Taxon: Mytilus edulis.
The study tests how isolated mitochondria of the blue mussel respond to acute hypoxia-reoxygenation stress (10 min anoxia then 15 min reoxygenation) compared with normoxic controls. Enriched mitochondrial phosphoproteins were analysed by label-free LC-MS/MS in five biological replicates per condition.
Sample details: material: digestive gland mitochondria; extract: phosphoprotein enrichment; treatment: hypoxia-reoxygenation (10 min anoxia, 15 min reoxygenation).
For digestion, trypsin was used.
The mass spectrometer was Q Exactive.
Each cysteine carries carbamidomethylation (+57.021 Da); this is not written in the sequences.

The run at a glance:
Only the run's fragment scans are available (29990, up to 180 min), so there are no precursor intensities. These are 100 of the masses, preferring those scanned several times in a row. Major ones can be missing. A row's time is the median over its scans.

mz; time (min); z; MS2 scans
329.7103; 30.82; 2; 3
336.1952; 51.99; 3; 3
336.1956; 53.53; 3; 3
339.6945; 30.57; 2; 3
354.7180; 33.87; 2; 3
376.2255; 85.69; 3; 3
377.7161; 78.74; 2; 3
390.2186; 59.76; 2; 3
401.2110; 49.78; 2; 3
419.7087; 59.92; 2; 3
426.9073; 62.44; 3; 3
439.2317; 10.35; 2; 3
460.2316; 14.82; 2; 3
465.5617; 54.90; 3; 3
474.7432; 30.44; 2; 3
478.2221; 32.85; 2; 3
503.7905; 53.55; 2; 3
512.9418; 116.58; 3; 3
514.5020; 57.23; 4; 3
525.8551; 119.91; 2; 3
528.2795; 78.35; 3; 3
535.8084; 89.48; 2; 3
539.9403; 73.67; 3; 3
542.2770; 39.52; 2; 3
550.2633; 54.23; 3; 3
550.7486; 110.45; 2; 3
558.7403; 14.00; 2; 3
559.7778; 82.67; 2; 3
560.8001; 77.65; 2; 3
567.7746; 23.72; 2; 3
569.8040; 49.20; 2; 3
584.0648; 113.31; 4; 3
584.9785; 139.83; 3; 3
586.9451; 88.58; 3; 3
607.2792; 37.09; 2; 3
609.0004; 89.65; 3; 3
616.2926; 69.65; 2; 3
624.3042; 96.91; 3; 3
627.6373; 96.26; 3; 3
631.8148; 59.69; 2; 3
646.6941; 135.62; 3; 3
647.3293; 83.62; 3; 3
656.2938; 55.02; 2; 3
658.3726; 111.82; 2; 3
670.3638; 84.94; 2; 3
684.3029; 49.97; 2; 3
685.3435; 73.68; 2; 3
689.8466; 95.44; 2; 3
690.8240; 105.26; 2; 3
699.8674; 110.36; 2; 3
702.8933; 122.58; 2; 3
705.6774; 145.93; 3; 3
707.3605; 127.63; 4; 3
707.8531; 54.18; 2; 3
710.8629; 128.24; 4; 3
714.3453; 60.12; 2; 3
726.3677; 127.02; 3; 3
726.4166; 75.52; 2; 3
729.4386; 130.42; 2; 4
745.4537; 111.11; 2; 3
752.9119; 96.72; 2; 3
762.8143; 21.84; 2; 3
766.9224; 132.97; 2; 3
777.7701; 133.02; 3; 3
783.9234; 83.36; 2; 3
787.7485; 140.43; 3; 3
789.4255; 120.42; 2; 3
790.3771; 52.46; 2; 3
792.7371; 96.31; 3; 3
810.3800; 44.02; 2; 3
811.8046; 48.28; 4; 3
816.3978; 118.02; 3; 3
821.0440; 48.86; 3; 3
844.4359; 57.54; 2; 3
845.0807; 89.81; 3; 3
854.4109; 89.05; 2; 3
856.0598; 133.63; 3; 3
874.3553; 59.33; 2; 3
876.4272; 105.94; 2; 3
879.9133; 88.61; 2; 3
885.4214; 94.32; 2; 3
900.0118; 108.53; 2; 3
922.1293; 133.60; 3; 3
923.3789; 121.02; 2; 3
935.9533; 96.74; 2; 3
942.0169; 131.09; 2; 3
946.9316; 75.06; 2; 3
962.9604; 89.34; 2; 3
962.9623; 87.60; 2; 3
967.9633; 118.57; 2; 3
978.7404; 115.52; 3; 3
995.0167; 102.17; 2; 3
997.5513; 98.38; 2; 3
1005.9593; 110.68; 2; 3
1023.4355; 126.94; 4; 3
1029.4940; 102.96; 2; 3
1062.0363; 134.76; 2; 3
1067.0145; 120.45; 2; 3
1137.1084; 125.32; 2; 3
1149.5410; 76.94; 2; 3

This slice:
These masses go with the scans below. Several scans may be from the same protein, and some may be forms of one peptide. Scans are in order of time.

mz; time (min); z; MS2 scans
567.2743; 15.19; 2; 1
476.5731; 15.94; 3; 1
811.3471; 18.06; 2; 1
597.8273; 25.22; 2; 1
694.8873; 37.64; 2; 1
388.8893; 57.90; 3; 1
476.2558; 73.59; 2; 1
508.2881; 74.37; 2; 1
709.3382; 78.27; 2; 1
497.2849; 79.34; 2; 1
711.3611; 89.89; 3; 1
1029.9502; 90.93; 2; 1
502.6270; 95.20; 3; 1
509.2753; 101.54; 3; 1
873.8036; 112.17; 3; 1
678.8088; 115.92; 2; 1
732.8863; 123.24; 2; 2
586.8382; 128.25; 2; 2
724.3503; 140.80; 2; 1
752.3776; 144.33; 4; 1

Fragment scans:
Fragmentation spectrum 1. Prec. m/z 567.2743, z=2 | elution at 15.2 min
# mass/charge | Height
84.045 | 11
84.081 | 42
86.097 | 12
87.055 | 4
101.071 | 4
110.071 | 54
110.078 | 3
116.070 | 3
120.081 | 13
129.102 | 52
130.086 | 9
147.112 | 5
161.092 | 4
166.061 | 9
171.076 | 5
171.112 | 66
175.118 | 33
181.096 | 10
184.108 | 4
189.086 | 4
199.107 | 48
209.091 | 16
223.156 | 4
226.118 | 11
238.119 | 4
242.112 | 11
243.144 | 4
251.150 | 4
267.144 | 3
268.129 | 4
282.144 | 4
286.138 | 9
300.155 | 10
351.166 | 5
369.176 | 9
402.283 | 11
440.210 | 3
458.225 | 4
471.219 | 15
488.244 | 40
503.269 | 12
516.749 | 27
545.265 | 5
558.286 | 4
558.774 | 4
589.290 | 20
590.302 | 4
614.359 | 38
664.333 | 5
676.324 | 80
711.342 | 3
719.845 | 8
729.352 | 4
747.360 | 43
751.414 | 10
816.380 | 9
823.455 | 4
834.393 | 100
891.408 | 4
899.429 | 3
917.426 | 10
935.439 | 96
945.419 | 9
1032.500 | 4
Best candidate: TPTSASTPSER (confidence 99%)
Source protein: NBEA (MEDL_22140, A0A8S3RH47)
Annotated peaks:
m/z 834.393: y8
m/z 935.439: y9
m/z 676.324: y6
m/z 171.112: a2
m/z 199.107: b2
m/z 747.360: y7
m/z 488.244: y4
m/z 175.118: y1
m/z 516.749: y10++
m/z 589.290: y5
m/z 471.219: y4-NH3
m/z 84.045: imm E-H2O
m/z 917.426: y9-H2O
m/z 300.155: b3
m/z 181.096: b2-H2O
m/z 816.380: y8-H2O
m/z 369.176: b4-H2O
m/z 286.138: int(PTS)
m/z 171.076: int(TS-H2O)
m/z 189.086: int(TS)
m/z 282.144: b3-H2O
m/z 729.352: y7-H2O
m/z 268.129: int(PTS-H2O)
m/z 161.092: int(TS-CO)
m/z 1032.500: y10
m/z 458.225: b5
m/z 440.210: b5-H2O

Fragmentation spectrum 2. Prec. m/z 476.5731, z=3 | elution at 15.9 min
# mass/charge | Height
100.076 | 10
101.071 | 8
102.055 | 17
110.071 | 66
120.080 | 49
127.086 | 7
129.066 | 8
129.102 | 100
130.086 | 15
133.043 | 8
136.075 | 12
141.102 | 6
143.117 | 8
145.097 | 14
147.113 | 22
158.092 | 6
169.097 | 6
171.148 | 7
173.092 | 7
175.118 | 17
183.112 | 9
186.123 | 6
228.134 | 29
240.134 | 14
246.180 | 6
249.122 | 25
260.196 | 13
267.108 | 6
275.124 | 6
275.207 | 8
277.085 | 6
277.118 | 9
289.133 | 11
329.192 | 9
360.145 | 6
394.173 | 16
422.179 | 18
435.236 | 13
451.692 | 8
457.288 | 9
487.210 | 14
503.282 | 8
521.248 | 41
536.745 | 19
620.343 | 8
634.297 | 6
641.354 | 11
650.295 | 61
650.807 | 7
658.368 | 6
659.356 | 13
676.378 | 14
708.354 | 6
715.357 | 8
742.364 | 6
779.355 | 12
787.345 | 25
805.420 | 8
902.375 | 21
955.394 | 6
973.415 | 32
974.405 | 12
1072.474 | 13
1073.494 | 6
Best candidate: KGAVVADHEVCSR (confidence 99%)
Source protein: GGT1_5 (MEDL_43444, A0A8S3THM7)
Annotated peaks:
m/z 110.071: imm H
m/z 650.295: y5
m/z 120.080: b3-H2O++
m/z 521.248: y4
m/z 973.415: y8
m/z 228.134: int(GAV)
m/z 787.345: y6
m/z 902.375: y7
m/z 536.745: y9++
m/z 422.179: y3
m/z 175.118: y1
m/z 102.055: imm E
m/z 394.173: y6++
m/z 487.210: y8++
m/z 240.134: b3-NH3
m/z 1072.474: y9
m/z 641.354: b7
m/z 101.071: int(GA-CO)
m/z 133.043: imm C(cam)
m/z 451.692: y7++
m/z 129.066: int(GA)
m/z 158.092: y1-NH3
m/z 169.097: b2-NH3
m/z 186.123: b2
m/z 955.394: y8-H2O
m/z 267.108: int(HE)

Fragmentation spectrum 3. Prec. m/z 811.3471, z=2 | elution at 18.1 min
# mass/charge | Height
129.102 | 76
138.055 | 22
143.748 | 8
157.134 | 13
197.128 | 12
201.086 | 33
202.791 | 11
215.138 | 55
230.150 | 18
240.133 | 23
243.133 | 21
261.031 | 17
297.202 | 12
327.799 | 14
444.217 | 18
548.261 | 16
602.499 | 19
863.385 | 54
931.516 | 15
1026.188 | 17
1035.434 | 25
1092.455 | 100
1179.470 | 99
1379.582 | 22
Best candidate: ELAESGGDSNNSQGEK (confidence 90%)
Source protein: NBEA (MEDL_22140, A0A8S3RH47)
Annotated peaks:
m/z 1092.455: y11
m/z 1179.470: y12
m/z 129.102: y1-H2O
m/z 215.138: a2
m/z 863.385: y8
m/z 201.086: int(AE)
m/z 1035.434: y10
m/z 1379.582: y14
m/z 243.133: b2
m/z 444.217: y4-NH3
m/z 548.261: y5

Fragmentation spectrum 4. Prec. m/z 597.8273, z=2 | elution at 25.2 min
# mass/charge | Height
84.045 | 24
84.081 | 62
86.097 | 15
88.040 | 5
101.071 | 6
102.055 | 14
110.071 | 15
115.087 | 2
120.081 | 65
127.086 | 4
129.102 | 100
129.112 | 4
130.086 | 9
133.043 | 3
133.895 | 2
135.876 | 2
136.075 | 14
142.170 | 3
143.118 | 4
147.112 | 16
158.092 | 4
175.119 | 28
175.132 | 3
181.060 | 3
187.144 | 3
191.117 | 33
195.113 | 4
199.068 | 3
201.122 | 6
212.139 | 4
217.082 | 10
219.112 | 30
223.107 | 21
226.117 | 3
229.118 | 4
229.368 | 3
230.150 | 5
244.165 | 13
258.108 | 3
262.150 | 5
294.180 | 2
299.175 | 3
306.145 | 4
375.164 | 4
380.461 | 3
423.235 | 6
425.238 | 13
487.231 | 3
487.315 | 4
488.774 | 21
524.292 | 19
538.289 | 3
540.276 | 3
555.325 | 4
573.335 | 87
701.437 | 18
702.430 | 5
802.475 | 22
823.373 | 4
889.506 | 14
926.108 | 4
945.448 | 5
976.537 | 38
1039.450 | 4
Best candidate: FASSTKPTLSR (confidence 99%)
Source protein: Dynamin N-terminal domain-containing protein (MEDL_31692, A0A8S3SIR4)
Annotated peaks:
m/z 573.335: y5
m/z 120.081: imm F
m/z 84.081: imm K-NH3
m/z 976.537: y9
m/z 191.117: a2
m/z 219.112: b2
m/z 175.119: y1
m/z 802.475: y7
m/z 488.774: y9++
m/z 524.292: y10++
m/z 701.437: y6
m/z 86.097: imm L/I
m/z 889.506: y8
m/z 201.122: int(LS)
m/z 230.150: int(TK)
m/z 262.150: y2
m/z 306.145: b3
m/z 555.325: y5-H2O
m/z 129.112: imm R
m/z 158.092: y1-NH3
m/z 375.164: b4-H2O
m/z 212.139: int(TK-H2O)

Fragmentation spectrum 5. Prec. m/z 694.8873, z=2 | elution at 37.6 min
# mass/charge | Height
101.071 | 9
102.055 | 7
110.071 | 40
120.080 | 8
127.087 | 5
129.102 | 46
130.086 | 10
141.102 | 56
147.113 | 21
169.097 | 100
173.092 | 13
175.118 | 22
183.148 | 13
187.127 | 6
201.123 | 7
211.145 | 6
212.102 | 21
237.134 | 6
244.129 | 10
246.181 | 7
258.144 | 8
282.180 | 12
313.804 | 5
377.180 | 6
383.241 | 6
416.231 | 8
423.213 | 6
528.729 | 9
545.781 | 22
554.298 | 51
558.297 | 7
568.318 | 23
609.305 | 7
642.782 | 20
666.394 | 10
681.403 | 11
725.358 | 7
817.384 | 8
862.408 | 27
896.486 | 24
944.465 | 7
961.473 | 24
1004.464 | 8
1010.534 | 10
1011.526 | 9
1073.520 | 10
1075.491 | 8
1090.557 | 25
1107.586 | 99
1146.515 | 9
Best candidate: APLPNSQLANHVK (confidence 99%)
Source protein: MTX (MEDL_23871, A0A8S3RNG1)
Annotated peaks:
m/z 169.097: b2
m/z 1107.586: y10
m/z 141.102: a2
m/z 554.298: y10++
m/z 129.102: y1-H2O
m/z 110.071: imm H
m/z 1090.557: y10-NH3
m/z 896.486: y8
m/z 568.318: y5
m/z 545.781: y10-NH3++
m/z 147.113: y1
m/z 212.102: int(PN)
m/z 183.148: int(PL-CO)
m/z 282.180: b3
m/z 681.403: y6
m/z 1010.534: y9
m/z 130.086: y1-NH3
m/z 101.071: imm Q
m/z 246.181: y2
m/z 211.145: int(PL)
m/z 237.134: int(HV)
m/z 383.241: y3

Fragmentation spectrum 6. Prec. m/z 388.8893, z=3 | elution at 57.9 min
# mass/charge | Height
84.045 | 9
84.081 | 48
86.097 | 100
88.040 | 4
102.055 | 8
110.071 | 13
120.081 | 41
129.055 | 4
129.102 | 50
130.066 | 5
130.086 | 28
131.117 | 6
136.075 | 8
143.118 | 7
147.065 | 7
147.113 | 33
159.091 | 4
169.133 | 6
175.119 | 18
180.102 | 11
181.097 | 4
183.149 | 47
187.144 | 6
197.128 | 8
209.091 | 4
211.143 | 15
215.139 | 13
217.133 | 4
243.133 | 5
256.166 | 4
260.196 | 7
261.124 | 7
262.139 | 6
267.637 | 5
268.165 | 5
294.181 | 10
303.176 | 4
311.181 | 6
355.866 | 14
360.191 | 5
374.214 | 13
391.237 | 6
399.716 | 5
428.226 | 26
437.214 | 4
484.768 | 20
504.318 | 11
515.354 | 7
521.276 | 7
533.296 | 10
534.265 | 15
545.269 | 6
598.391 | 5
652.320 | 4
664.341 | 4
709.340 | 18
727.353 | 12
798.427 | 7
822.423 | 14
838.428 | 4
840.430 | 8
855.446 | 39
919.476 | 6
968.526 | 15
Best candidate: VPLGPRPWDK (confidence 99%)
Source protein: Large ribosomal subunit protein bL19m (MEDL_9361, A0A8S3QL13)
Annotated peaks:
m/z 86.097: imm L/I
m/z 129.102: y1-H2O
m/z 84.081: imm K-NH3
m/z 855.446: y7
m/z 147.113: y1
m/z 130.086: y1-NH3
m/z 428.226: y7++
m/z 484.768: y8++
m/z 968.526: y8
m/z 355.866: y9+++
m/z 533.296: y9++
m/z 197.128: b2
m/z 798.427: y6
m/z 169.133: a2
m/z 545.269: y4
m/z 262.139: y2
m/z 311.181: int(GPR)
m/z 399.716: y6++
m/z 268.165: int(PLG)
m/z 88.040: imm D
m/z 159.091: imm W
m/z 652.320: int(PRPWD)

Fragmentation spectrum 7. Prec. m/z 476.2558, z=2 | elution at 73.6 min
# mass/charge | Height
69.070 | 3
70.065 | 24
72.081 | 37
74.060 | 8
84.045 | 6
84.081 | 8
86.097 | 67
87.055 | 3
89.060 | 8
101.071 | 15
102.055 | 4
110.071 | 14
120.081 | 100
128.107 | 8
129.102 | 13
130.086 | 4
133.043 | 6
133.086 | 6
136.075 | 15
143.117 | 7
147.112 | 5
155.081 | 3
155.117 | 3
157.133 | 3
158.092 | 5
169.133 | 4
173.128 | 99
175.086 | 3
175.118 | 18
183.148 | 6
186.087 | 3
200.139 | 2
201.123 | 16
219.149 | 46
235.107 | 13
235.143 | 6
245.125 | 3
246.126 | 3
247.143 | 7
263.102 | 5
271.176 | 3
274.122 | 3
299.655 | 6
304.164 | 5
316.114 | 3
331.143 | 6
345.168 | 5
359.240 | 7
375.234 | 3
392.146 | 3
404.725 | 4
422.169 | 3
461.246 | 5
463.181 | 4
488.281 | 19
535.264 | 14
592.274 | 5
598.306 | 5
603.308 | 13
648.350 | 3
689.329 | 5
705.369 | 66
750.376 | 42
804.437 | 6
Best candidate: FVGLCISR (confidence 99%)
Source protein: Large ribosomal subunit protein bL19m (MEDL_9361, A0A8S3QL13)
Annotated peaks:
m/z 120.081: imm F
m/z 173.128: int(IS-CO)
m/z 86.097: imm L/I
m/z 705.369: y6
m/z 219.149: a2
m/z 72.081: imm V
m/z 175.118: y1
m/z 201.123: int(IS)
m/z 535.264: y4
m/z 247.143: b2
m/z 331.143: int(GLC)
m/z 133.043: imm C(cam)
m/z 804.437: y7
m/z 158.092: y1-NH3
m/z 304.164: b3
m/z 648.350: y5
m/z 375.234: y3
m/z 246.126: int(LC-CO)
m/z 245.125: y2-NH3
m/z 274.122: int(LC)

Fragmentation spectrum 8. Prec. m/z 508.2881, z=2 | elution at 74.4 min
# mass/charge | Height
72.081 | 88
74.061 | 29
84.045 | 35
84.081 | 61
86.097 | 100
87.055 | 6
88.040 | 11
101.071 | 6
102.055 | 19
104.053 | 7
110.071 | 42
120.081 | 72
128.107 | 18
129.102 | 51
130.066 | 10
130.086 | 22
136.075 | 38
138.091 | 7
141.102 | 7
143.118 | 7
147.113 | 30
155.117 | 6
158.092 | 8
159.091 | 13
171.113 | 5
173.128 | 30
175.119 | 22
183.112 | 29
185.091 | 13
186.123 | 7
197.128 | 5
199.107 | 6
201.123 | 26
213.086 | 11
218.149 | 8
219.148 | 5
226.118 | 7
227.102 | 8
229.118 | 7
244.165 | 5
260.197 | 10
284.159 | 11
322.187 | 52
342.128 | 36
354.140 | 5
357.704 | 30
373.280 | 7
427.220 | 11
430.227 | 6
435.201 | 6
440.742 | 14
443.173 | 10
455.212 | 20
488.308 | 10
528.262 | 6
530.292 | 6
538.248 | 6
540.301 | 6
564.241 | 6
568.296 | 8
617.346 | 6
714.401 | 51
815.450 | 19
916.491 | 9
Best candidate: VTTPEDILK (confidence 99%)
Source protein: NBEA (MEDL_22140, A0A8S3RH47)
Annotated peaks:
m/z 86.097: imm L/I
m/z 72.081: imm V
m/z 84.081: imm K-NH3
m/z 714.401: y6
m/z 129.102: y1-H2O
m/z 342.128: int(PED)
m/z 84.045: imm E-H2O
m/z 173.128: a2
m/z 357.704: y6++
m/z 147.113: y1
m/z 74.061: imm T
m/z 183.112: b2-H2O
m/z 201.123: b2
m/z 130.086: y1-NH3
m/z 455.212: int(PEDI)
m/z 102.055: imm E
m/z 815.450: y7
m/z 284.159: b3-H2O
m/z 88.040: imm D
m/z 260.197: y2
m/z 443.173: int(TPED)
m/z 488.308: y4
m/z 916.491: y8
m/z 568.296: int(PEDIL)
m/z 373.280: y3
m/z 617.346: y5
m/z 528.262: b5

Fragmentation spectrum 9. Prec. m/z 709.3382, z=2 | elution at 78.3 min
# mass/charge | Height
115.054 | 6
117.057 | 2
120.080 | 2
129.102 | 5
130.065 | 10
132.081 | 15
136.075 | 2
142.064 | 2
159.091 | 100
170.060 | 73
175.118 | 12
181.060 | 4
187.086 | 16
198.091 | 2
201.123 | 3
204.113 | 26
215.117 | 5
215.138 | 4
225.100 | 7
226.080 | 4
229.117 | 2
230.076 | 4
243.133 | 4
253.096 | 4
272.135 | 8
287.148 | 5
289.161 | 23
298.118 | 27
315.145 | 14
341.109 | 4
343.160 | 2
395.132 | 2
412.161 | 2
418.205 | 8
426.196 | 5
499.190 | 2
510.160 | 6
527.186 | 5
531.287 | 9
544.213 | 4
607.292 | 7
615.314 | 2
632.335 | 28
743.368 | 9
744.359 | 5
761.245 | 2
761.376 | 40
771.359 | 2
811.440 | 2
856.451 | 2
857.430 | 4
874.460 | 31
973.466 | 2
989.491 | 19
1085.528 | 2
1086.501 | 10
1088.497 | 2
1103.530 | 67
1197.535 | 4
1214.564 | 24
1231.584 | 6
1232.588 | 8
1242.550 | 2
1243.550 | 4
Best candidate: WQNN[Deamidated]IETLENR (confidence 99%)
Source protein: Uncharacterized protein (MEDL_60557, A0A8S3USZ6)
Annotated peaks:
m/z 159.091: imm W
m/z 1103.530: y9
m/z 761.376: y6
m/z 874.460: y7
m/z 632.335: y5
m/z 298.118: b2-NH3
m/z 1214.564: y10-NH3
m/z 289.161: y2
m/z 989.491: y8
m/z 315.145: b2
m/z 175.118: y1
m/z 1086.501: y9-NH3
m/z 743.368: y6-H2O
m/z 531.287: y4
m/z 418.205: y3
m/z 272.135: y2-NH3
m/z 1232.588: y10 isotope
m/z 607.292: y10-H2O++
m/z 1231.584: y10
m/z 527.186: b4-NH3
m/z 287.148: a2
m/z 230.076: int(NN[Deamidated])
m/z 1243.550: b10
m/z 544.213: b4
m/z 215.138: int(TL)
m/z 857.430: y7-NH3
m/z 243.133: int(IE)
m/z 201.123: int(N[Deamidated]I-CO)
m/z 412.161: b3-NH3
m/z 343.160: int(NN[Deamidated]I)
m/z 615.314: y5-NH3
m/z 229.117: int(N[Deamidated]I)
m/z 1085.528: y9-H2O
m/z 856.451: y7-H2O

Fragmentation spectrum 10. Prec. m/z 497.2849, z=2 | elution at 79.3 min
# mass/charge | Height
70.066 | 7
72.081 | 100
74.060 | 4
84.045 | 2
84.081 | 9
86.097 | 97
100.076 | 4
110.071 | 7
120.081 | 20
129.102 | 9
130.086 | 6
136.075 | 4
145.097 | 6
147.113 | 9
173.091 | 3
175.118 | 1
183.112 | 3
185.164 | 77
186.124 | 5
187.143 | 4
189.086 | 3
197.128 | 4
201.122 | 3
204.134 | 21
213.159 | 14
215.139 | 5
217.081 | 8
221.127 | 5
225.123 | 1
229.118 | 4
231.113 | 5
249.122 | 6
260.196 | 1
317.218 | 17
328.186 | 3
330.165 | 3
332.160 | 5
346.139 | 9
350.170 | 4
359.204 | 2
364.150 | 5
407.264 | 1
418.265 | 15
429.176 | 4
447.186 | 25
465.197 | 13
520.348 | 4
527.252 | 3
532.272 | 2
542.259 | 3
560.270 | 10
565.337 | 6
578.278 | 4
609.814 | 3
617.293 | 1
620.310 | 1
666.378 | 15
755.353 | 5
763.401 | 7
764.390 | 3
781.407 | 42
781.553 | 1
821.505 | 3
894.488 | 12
Best candidate: VLDTFTIGK (confidence 99%)
Source protein: Uncharacterized protein (MEDL_60557, A0A8S3USZ6)
Annotated peaks:
m/z 72.081: imm V
m/z 86.097: imm L/I
m/z 185.164: a2
m/z 781.407: y7
m/z 204.134: y2
m/z 120.081: imm F
m/z 317.218: y3
m/z 666.378: y6
m/z 418.265: y4
m/z 213.159: b2
m/z 465.197: int(DTFT)
m/z 894.488: y8
m/z 84.081: imm K-NH3
m/z 129.102: y1-H2O
m/z 147.113: y1
m/z 346.139: int(DTF-H2O)
m/z 217.081: int(DT)
m/z 763.401: y7-H2O
m/z 565.337: y5
m/z 249.122: int(TF)
m/z 130.086: y1-NH3
m/z 332.160: int(TFT-H2O)
m/z 231.113: int(TF-H2O)
m/z 215.139: int(TI)
m/z 364.150: int(DTF)
m/z 186.124: y2-H2O
m/z 221.127: int(TF-CO)
m/z 229.118: int(LD)
m/z 74.060: imm T
m/z 187.143: int(TI-CO)
m/z 350.170: int(TFT)
m/z 197.128: int(TI-H2O)
m/z 330.165: int(LDT)
m/z 328.186: b3
m/z 201.122: y4-NH3++
m/z 189.086: int(DT-CO)

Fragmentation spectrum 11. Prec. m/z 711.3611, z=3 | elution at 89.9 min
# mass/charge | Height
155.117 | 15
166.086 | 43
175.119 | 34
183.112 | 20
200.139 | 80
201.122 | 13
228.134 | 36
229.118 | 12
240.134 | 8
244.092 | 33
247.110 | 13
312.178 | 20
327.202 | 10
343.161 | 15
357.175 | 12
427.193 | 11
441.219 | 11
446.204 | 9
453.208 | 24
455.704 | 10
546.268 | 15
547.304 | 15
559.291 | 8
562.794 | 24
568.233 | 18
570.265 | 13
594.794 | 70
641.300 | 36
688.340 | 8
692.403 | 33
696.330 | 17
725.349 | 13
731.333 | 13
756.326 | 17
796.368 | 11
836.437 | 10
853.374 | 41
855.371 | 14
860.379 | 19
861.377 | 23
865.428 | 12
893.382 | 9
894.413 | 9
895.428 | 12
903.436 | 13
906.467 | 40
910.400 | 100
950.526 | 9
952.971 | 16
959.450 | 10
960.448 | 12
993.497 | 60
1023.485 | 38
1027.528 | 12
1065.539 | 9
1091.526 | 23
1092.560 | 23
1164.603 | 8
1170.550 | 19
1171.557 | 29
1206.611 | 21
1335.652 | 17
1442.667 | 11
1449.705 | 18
Best candidate: NIVENLNENVSPIKDYDR (confidence 99%)
Source protein: NBEA (MEDL_22140, A0A8S3RH47)
Annotated peaks:
m/z 200.139: a2
m/z 993.497: y8
m/z 906.467: y7
m/z 228.134: b2
m/z 175.119: y1
m/z 453.208: y3
m/z 1092.560: y9
m/z 1206.611: y10
m/z 568.233: y4
m/z 1449.705: y12
m/z 696.330: y5
m/z 1335.652: y11
m/z 952.971: y16++
m/z 343.161: int(VEN)
m/z 725.349: y12++
m/z 903.436: y15++
m/z 357.175: int(ENL)
m/z 327.202: b3
Further peaks fit a co-eluting peptide: VM[Oxidation]AGALEGDVFLGPDAEEHR [z=3] - b2 247.110, y2 312.178, y3 441.219, b5 446.204, b6 559.291, y4 570.265, y5 641.300, y6 756.326, y7 853.374, b9 860.379, y8 910.400, b10 959.450, y9 1023.485, y10 1170.550

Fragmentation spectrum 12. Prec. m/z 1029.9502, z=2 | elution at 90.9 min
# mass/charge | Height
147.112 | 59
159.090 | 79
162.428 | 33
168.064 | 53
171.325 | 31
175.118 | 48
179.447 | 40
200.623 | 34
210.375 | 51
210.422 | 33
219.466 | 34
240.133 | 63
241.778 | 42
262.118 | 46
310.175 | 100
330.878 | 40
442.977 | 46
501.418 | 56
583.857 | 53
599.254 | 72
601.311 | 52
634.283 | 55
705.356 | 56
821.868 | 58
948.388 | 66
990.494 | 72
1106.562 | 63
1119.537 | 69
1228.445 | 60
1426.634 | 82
Best candidate: NFEKDNYSIWYCEYK (confidence 90%)
Source protein: Elongation factor 1-gamma (MEDL_43328, A0A8S3TL22)
Annotated peaks:
m/z 310.175: y2
m/z 159.090: imm W
m/z 599.254: y4
m/z 948.388: y6
m/z 147.112: y1
m/z 634.283: b5
m/z 262.118: b2

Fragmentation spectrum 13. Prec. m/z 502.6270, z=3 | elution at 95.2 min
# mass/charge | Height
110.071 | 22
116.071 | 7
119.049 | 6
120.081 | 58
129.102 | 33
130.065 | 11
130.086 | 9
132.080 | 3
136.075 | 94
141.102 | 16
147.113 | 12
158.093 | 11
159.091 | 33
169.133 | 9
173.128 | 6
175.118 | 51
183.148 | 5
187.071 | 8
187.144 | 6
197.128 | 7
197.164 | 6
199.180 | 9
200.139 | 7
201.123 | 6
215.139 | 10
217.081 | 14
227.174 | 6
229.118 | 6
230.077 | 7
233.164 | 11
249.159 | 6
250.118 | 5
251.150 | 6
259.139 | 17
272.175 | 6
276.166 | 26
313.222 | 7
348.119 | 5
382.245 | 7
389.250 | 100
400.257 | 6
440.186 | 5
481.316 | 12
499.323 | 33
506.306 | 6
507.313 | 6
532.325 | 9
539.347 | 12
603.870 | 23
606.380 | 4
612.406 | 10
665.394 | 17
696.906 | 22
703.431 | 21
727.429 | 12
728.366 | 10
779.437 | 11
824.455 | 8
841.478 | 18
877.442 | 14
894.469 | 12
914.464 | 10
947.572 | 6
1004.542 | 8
Best candidate: KALSVLDNYLLTR (confidence 99%)
Source protein: Elongation factor 1-gamma (MEDL_43328, A0A8S3TL22)
Annotated peaks:
m/z 389.250: y3
m/z 136.075: imm Y
m/z 175.118: y1
m/z 499.323: b5
m/z 276.166: y2
m/z 841.478: b8
m/z 665.394: y5
m/z 259.139: y2-NH3
m/z 877.442: y7-NH3
m/z 481.316: b5-H2O
m/z 894.469: y7
m/z 727.429: b7
m/z 779.437: y6
m/z 158.093: y1-NH3
m/z 612.406: b6
m/z 215.139: int(LT)
m/z 199.180: int(LL-CO)
m/z 824.455: b8-NH3
m/z 1004.542: b9
m/z 313.222: b3
m/z 200.139: b2
m/z 197.128: int(LT-H2O)
m/z 382.245: b4-H2O
m/z 230.077: int(DN)
m/z 201.123: int(LS)
m/z 400.257: b4
m/z 173.128: int(LS-CO)
m/z 229.118: int(LD)
m/z 187.144: int(LT-CO)
m/z 227.174: int(LL)

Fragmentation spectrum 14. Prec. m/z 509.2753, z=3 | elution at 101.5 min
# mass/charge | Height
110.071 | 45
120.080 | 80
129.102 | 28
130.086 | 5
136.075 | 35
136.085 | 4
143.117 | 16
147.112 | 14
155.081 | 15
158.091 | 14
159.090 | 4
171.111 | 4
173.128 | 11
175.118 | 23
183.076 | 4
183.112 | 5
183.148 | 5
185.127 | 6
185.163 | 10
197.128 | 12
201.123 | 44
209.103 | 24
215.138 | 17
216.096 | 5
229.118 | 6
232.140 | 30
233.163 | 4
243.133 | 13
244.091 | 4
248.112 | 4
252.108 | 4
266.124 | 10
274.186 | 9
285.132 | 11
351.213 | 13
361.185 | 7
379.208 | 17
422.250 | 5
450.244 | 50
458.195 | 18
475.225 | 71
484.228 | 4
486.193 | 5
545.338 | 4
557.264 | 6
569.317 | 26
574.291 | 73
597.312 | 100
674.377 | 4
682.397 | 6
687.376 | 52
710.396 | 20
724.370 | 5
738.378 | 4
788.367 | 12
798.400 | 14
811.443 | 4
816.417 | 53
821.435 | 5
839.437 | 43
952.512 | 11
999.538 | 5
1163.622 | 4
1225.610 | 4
Best candidate: HAGLAFIELVNEGR (confidence 99%)
Source protein: NBEA (MEDL_22140, A0A8S3RH47)
Annotated peaks:
m/z 597.312: b6
m/z 120.080: imm F
m/z 574.291: y5
m/z 475.225: y4
m/z 816.417: y7
m/z 687.376: y6
m/z 450.244: b5
m/z 110.071: imm H
m/z 839.437: b8
m/z 232.140: y2
m/z 569.317: a6
m/z 209.103: b2
m/z 175.118: y1
m/z 710.396: b7
m/z 458.195: y4-NH3
m/z 215.138: int(IE-CO)
m/z 379.208: b4
m/z 143.117: int(GL-CO)
m/z 158.091: y1-NH3
m/z 243.133: int(IE)
m/z 351.213: a4
m/z 266.124: b3
m/z 361.185: y3
m/z 557.264: y5-NH3
m/z 682.397: a7
m/z 185.127: int(LA)
m/z 422.250: a5
m/z 216.096: int(NE-CO)
m/z 821.435: b8-H2O
m/z 244.091: int(NE)
m/z 171.111: int(GL)
m/z 811.443: a8
m/z 248.112: b3-H2O

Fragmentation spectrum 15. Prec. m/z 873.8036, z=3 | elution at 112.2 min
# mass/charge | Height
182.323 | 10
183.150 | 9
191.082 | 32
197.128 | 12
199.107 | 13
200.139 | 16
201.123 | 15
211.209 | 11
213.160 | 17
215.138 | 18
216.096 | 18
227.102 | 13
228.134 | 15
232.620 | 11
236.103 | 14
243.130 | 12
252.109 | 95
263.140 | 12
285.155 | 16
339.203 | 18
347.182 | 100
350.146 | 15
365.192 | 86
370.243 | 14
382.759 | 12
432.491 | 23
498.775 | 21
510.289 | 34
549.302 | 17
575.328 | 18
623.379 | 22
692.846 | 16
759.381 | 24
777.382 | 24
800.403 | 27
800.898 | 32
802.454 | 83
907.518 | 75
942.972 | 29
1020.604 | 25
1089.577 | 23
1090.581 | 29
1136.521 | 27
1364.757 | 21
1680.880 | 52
Best candidate: HNLPVLQHGSATESQLGNILSYLK (confidence 90%)
Source protein: MTX (MEDL_23871, A0A8S3RNG1)
Annotated peaks:
m/z 347.182: b3-H2O
m/z 252.109: b2
m/z 365.192: b3
m/z 802.454: b7
m/z 907.518: y8
m/z 1680.880: y16
m/z 510.289: y4
m/z 800.898: b15++ isotope
m/z 800.403: b15++
m/z 1020.604: y9
m/z 623.379: y5
m/z 1364.757: y12
m/z 498.775: b9++
m/z 216.096: int(SQ)
m/z 575.328: int(PVLQH)
m/z 213.160: int(VL)
m/z 200.139: int(NL-CO)
m/z 692.846: b13++
m/z 285.155: int(LGN)
m/z 201.123: int(LS)
m/z 228.134: int(NL)
m/z 197.128: int(PV)

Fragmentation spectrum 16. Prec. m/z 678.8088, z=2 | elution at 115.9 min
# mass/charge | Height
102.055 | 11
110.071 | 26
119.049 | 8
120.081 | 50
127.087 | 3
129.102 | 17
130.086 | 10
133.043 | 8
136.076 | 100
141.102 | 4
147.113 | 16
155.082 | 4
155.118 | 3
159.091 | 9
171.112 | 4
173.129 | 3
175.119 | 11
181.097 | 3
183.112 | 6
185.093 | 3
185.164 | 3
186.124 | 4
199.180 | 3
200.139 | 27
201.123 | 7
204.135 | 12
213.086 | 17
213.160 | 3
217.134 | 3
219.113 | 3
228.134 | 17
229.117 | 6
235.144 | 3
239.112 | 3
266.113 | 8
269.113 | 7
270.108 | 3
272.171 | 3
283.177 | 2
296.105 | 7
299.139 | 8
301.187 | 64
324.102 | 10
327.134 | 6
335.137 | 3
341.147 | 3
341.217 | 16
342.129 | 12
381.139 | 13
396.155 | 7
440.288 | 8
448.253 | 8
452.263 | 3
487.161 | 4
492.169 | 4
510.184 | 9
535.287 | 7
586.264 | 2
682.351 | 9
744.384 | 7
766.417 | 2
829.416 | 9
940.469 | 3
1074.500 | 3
Best candidate: EGPDEFFSFPGK (confidence 99%)
Source protein: NBEA (MEDL_22140, A0A8S3RH47)
Annotated peaks:
m/z 301.187: y3
m/z 120.081: imm F
m/z 129.102: y1-H2O
m/z 147.113: y1
m/z 381.139: b4-H2O
m/z 204.135: y2
m/z 342.129: int(PDE)
m/z 102.055: a1
m/z 130.086: y1-NH3
m/z 510.184: b5-H2O
m/z 682.351: y6
m/z 829.416: y7
m/z 448.253: y4
m/z 266.113: b3-H2O
m/z 535.287: y5
m/z 186.124: y2-H2O
m/z 270.108: int(GPD)
m/z 940.469: y8-H2O
m/z 283.177: y3-H2O

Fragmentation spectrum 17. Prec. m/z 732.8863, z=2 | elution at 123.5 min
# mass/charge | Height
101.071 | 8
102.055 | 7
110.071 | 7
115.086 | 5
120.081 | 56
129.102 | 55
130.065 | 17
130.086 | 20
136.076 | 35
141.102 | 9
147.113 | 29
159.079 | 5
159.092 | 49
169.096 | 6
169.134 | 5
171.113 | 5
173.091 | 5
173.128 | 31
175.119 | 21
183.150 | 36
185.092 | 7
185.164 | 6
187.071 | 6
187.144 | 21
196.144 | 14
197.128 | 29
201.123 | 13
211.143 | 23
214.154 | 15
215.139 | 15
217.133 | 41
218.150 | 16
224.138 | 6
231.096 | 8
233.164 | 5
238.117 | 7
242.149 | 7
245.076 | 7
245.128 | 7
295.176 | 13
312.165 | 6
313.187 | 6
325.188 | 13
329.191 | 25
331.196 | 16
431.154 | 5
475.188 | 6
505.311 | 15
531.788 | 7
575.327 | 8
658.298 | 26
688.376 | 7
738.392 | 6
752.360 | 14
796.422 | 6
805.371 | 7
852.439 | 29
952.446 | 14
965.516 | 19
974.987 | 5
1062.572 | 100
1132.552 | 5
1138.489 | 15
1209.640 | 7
Best candidate: ASPFPLNYFVPGR (confidence 99%)
Source protein: MTX (MEDL_23871, A0A8S3RNG1)
Annotated peaks:
m/z 1062.572: y9
m/z 120.081: imm F
m/z 136.076: imm Y
m/z 852.439: y7
m/z 329.191: y3
m/z 175.119: y1
m/z 965.516: y8
m/z 325.188: int(PLN)
m/z 575.327: y5
m/z 531.788: y9++
m/z 1209.640: y10
m/z 238.117: b3-H2O
m/z 738.392: y6
m/z 312.165: y3-NH3
m/z 159.079: b2

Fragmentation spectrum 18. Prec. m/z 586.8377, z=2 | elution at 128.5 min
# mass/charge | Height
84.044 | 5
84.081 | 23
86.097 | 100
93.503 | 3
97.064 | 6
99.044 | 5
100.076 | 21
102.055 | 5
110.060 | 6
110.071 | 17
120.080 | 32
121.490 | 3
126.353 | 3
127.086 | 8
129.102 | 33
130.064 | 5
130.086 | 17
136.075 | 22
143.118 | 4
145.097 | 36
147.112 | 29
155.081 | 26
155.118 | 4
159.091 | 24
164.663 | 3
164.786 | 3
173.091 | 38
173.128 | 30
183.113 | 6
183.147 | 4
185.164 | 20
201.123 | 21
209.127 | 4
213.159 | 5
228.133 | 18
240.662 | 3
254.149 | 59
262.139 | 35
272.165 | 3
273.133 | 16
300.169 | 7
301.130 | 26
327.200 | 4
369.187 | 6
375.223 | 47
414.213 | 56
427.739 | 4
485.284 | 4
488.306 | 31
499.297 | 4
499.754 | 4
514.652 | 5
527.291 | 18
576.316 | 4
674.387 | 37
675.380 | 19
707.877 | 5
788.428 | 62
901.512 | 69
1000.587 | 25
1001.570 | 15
Best candidate: ATVLNWLLDK (confidence 99%)
Source protein: Large ribosomal subunit protein bL19m (MEDL_9361, A0A8S3QL13)
Annotated peaks:
m/z 86.097: imm L/I
m/z 901.512: y7
m/z 788.428: y6
m/z 254.149: b3-H2O
m/z 414.213: int(LNW)
m/z 375.223: y3
m/z 173.091: b2
m/z 674.387: y5
m/z 145.097: a2
m/z 262.139: y2
m/z 129.102: y1-H2O
m/z 488.306: y4
m/z 173.128: int(TV-CO)
m/z 147.112: y1
m/z 155.081: b2-H2O
m/z 301.130: int(NW)
m/z 1000.587: y8
m/z 159.091: imm W
m/z 84.081: imm K-NH3
m/z 201.123: int(TV)
m/z 185.164: int(VL-CO)
m/z 228.133: int(LN)
m/z 130.086: y1-NH3
m/z 273.133: int(NW-CO)
m/z 300.169: int(WL)
m/z 183.113: int(TV-H2O)
m/z 213.159: int(VL)
m/z 327.200: int(VLN)

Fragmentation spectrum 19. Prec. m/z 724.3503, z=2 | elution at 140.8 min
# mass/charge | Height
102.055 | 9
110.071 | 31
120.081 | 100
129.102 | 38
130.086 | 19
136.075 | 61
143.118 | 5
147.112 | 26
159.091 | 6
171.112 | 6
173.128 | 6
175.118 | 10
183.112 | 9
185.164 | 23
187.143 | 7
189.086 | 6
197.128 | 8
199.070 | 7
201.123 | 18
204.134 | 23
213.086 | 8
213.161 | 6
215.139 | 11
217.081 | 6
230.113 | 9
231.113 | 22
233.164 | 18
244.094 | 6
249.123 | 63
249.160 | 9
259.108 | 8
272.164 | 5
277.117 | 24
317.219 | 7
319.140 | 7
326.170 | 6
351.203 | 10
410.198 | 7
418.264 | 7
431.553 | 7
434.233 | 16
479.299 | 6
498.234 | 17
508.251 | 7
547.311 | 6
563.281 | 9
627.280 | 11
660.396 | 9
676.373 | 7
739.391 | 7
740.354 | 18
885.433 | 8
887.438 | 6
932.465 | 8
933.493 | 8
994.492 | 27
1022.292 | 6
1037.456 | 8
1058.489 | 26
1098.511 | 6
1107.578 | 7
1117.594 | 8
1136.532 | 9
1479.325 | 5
Best candidate: EFIGNFLEM[Oxidation]FGK (confidence 99%)
Source protein: choline-phosphate cytidylyltransferase (MEDL_17297, A0A8S3R050)
Annotated peaks:
m/z 120.081: imm F
m/z 249.123: a2
m/z 129.102: y1-H2O
m/z 994.492: y9-CH4SO
m/z 1058.489: y9
m/z 147.112: y1
m/z 277.117: b2
m/z 204.134: y2
m/z 130.086: y1-NH3
m/z 740.354: y6
m/z 498.234: y4
m/z 627.280: y5
m/z 351.203: y3
m/z 102.055: a1
m/z 563.281: y5-CH4SO
m/z 259.108: b2-H2O
m/z 932.465: b8-H2O
m/z 1107.578: y10-CH4SO
m/z 319.140: int(GNF)
m/z 887.438: y7
m/z 171.112: int(IG)
m/z 143.118: int(IG-CO)

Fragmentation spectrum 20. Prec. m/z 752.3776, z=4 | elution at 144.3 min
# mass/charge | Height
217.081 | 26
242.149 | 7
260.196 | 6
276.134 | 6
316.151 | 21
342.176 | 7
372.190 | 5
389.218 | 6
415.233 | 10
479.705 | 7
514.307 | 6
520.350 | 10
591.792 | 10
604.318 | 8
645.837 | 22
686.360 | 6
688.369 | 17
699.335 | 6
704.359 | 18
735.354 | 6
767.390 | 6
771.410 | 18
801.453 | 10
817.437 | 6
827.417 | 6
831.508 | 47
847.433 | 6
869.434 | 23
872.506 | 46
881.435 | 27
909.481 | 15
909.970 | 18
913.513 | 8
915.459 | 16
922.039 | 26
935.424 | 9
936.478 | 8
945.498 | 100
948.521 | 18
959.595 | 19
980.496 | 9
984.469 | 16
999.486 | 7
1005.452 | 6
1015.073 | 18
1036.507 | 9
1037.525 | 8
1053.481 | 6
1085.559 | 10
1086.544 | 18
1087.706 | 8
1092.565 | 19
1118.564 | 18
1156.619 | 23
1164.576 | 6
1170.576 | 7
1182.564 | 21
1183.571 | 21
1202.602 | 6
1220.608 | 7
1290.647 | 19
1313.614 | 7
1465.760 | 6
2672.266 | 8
Best candidate: VPAFVTAGGDCIFESNAIAHFLGNTQLR picked at isotope +1 (confidence 90%)
Source protein: Elongation factor 1-gamma (MEDL_43328, A0A8S3TL22)
Annotated peaks:
m/z 1156.619: y10
m/z 771.410: y14++
m/z 948.521: y8
m/z 688.369: y6
m/z 915.459: b10
m/z 801.453: y7
m/z 415.233: b4
m/z 1037.525: y18-NH3++
m/z 1170.576: b12-H2O
m/z 514.307: b5
m/z 827.417: y15-NH3++

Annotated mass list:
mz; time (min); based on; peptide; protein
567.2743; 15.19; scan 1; TPTSASTPSER; NBEA (A0A8S3RH47)
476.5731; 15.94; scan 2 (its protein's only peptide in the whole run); KGAVVADHEVCSR; GGT1_5 (A0A8S3THM7) (rests on one peptide)
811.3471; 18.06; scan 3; ELAESGGDSNNSQGEK; NBEA (A0A8S3RH47)
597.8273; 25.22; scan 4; FASSTKPTLSR; Dynamin N-terminal domain-containing protein (A0A8S3SIR4)
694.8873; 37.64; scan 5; APLPNSQLANHVK; MTX (A0A8S3RNG1)
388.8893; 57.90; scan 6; VPLGPRPWDK; Large ribosomal subunit protein bL19m (A0A8S3QL13)
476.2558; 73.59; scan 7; FVGLCISR; Large ribosomal subunit protein bL19m (A0A8S3QL13)
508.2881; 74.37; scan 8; VTTPEDILK; NBEA (A0A8S3RH47)
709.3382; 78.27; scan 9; WQNN[Deamidated]IETLENR; Uncharacterized protein (A0A8S3USZ6)
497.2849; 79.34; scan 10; VLDTFTIGK; Uncharacterized protein (A0A8S3USZ6)
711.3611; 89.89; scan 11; NIVENLNENVSPIKDYDR; NBEA (A0A8S3RH47)
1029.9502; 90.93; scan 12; NFEKDNYSIWYCEYK; Elongation factor 1-gamma (A0A8S3TL22)
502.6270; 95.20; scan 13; KALSVLDNYLLTR; Elongation factor 1-gamma (A0A8S3TL22)
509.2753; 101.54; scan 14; HAGLAFIELVNEGR; NBEA (A0A8S3RH47)
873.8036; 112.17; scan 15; HNLPVLQHGSATESQLGNILSYLK; MTX (A0A8S3RNG1)
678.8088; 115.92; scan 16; EGPDEFFSFPGK; NBEA (A0A8S3RH47)
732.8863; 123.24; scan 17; ASPFPLNYFVPGR; MTX (A0A8S3RNG1)
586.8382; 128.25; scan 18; ATVLNWLLDK; Large ribosomal subunit protein bL19m (A0A8S3QL13)
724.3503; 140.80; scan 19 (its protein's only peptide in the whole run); EFIGNFLEM[Oxidation]FGK; choline-phosphate cytidylyltransferase (A0A8S3R050) (rests on one peptide)
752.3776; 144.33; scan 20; VPAFVTAGGDCIFESNAIAHFLGNTQLR picked at isotope +1; Elongation factor 1-gamma (A0A8S3TL22)

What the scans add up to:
- Scans 1, 3, 8, 11, 14 and 16: 6 peptides of NBEA (MEDL_22140, A0A8S3RH47). These scans cover residues 14-22, 184-195, 911-926, 1173-1183, 1215-1232 and 1580-1593 of its 1861 residues.
- Scans 5, 15 and 17: 3 peptides of MTX (MEDL_23871, A0A8S3RNG1). These scans cover residues 56-79, 134-146 and 216-228 of its 286 residues.
- Scans 6, 7 and 18: 3 peptides of Large ribosomal subunit protein bL19m (MEDL_9361, A0A8S3QL13). These scans cover residues 31-40, 129-136 and 218-227 of its 299 residues.
- Scans 9 and 10: 2 peptides of Uncharacterized protein (MEDL_60557, A0A8S3USZ6). These scans cover residues 49-59 and 75-83 of its 657 residues.
- Scans 12, 13 and 20: 3 peptides of Elongation factor 1-gamma (MEDL_43328, A0A8S3TL22). These scans cover residues 54-81, 133-145 and 300-314 of its 408 residues.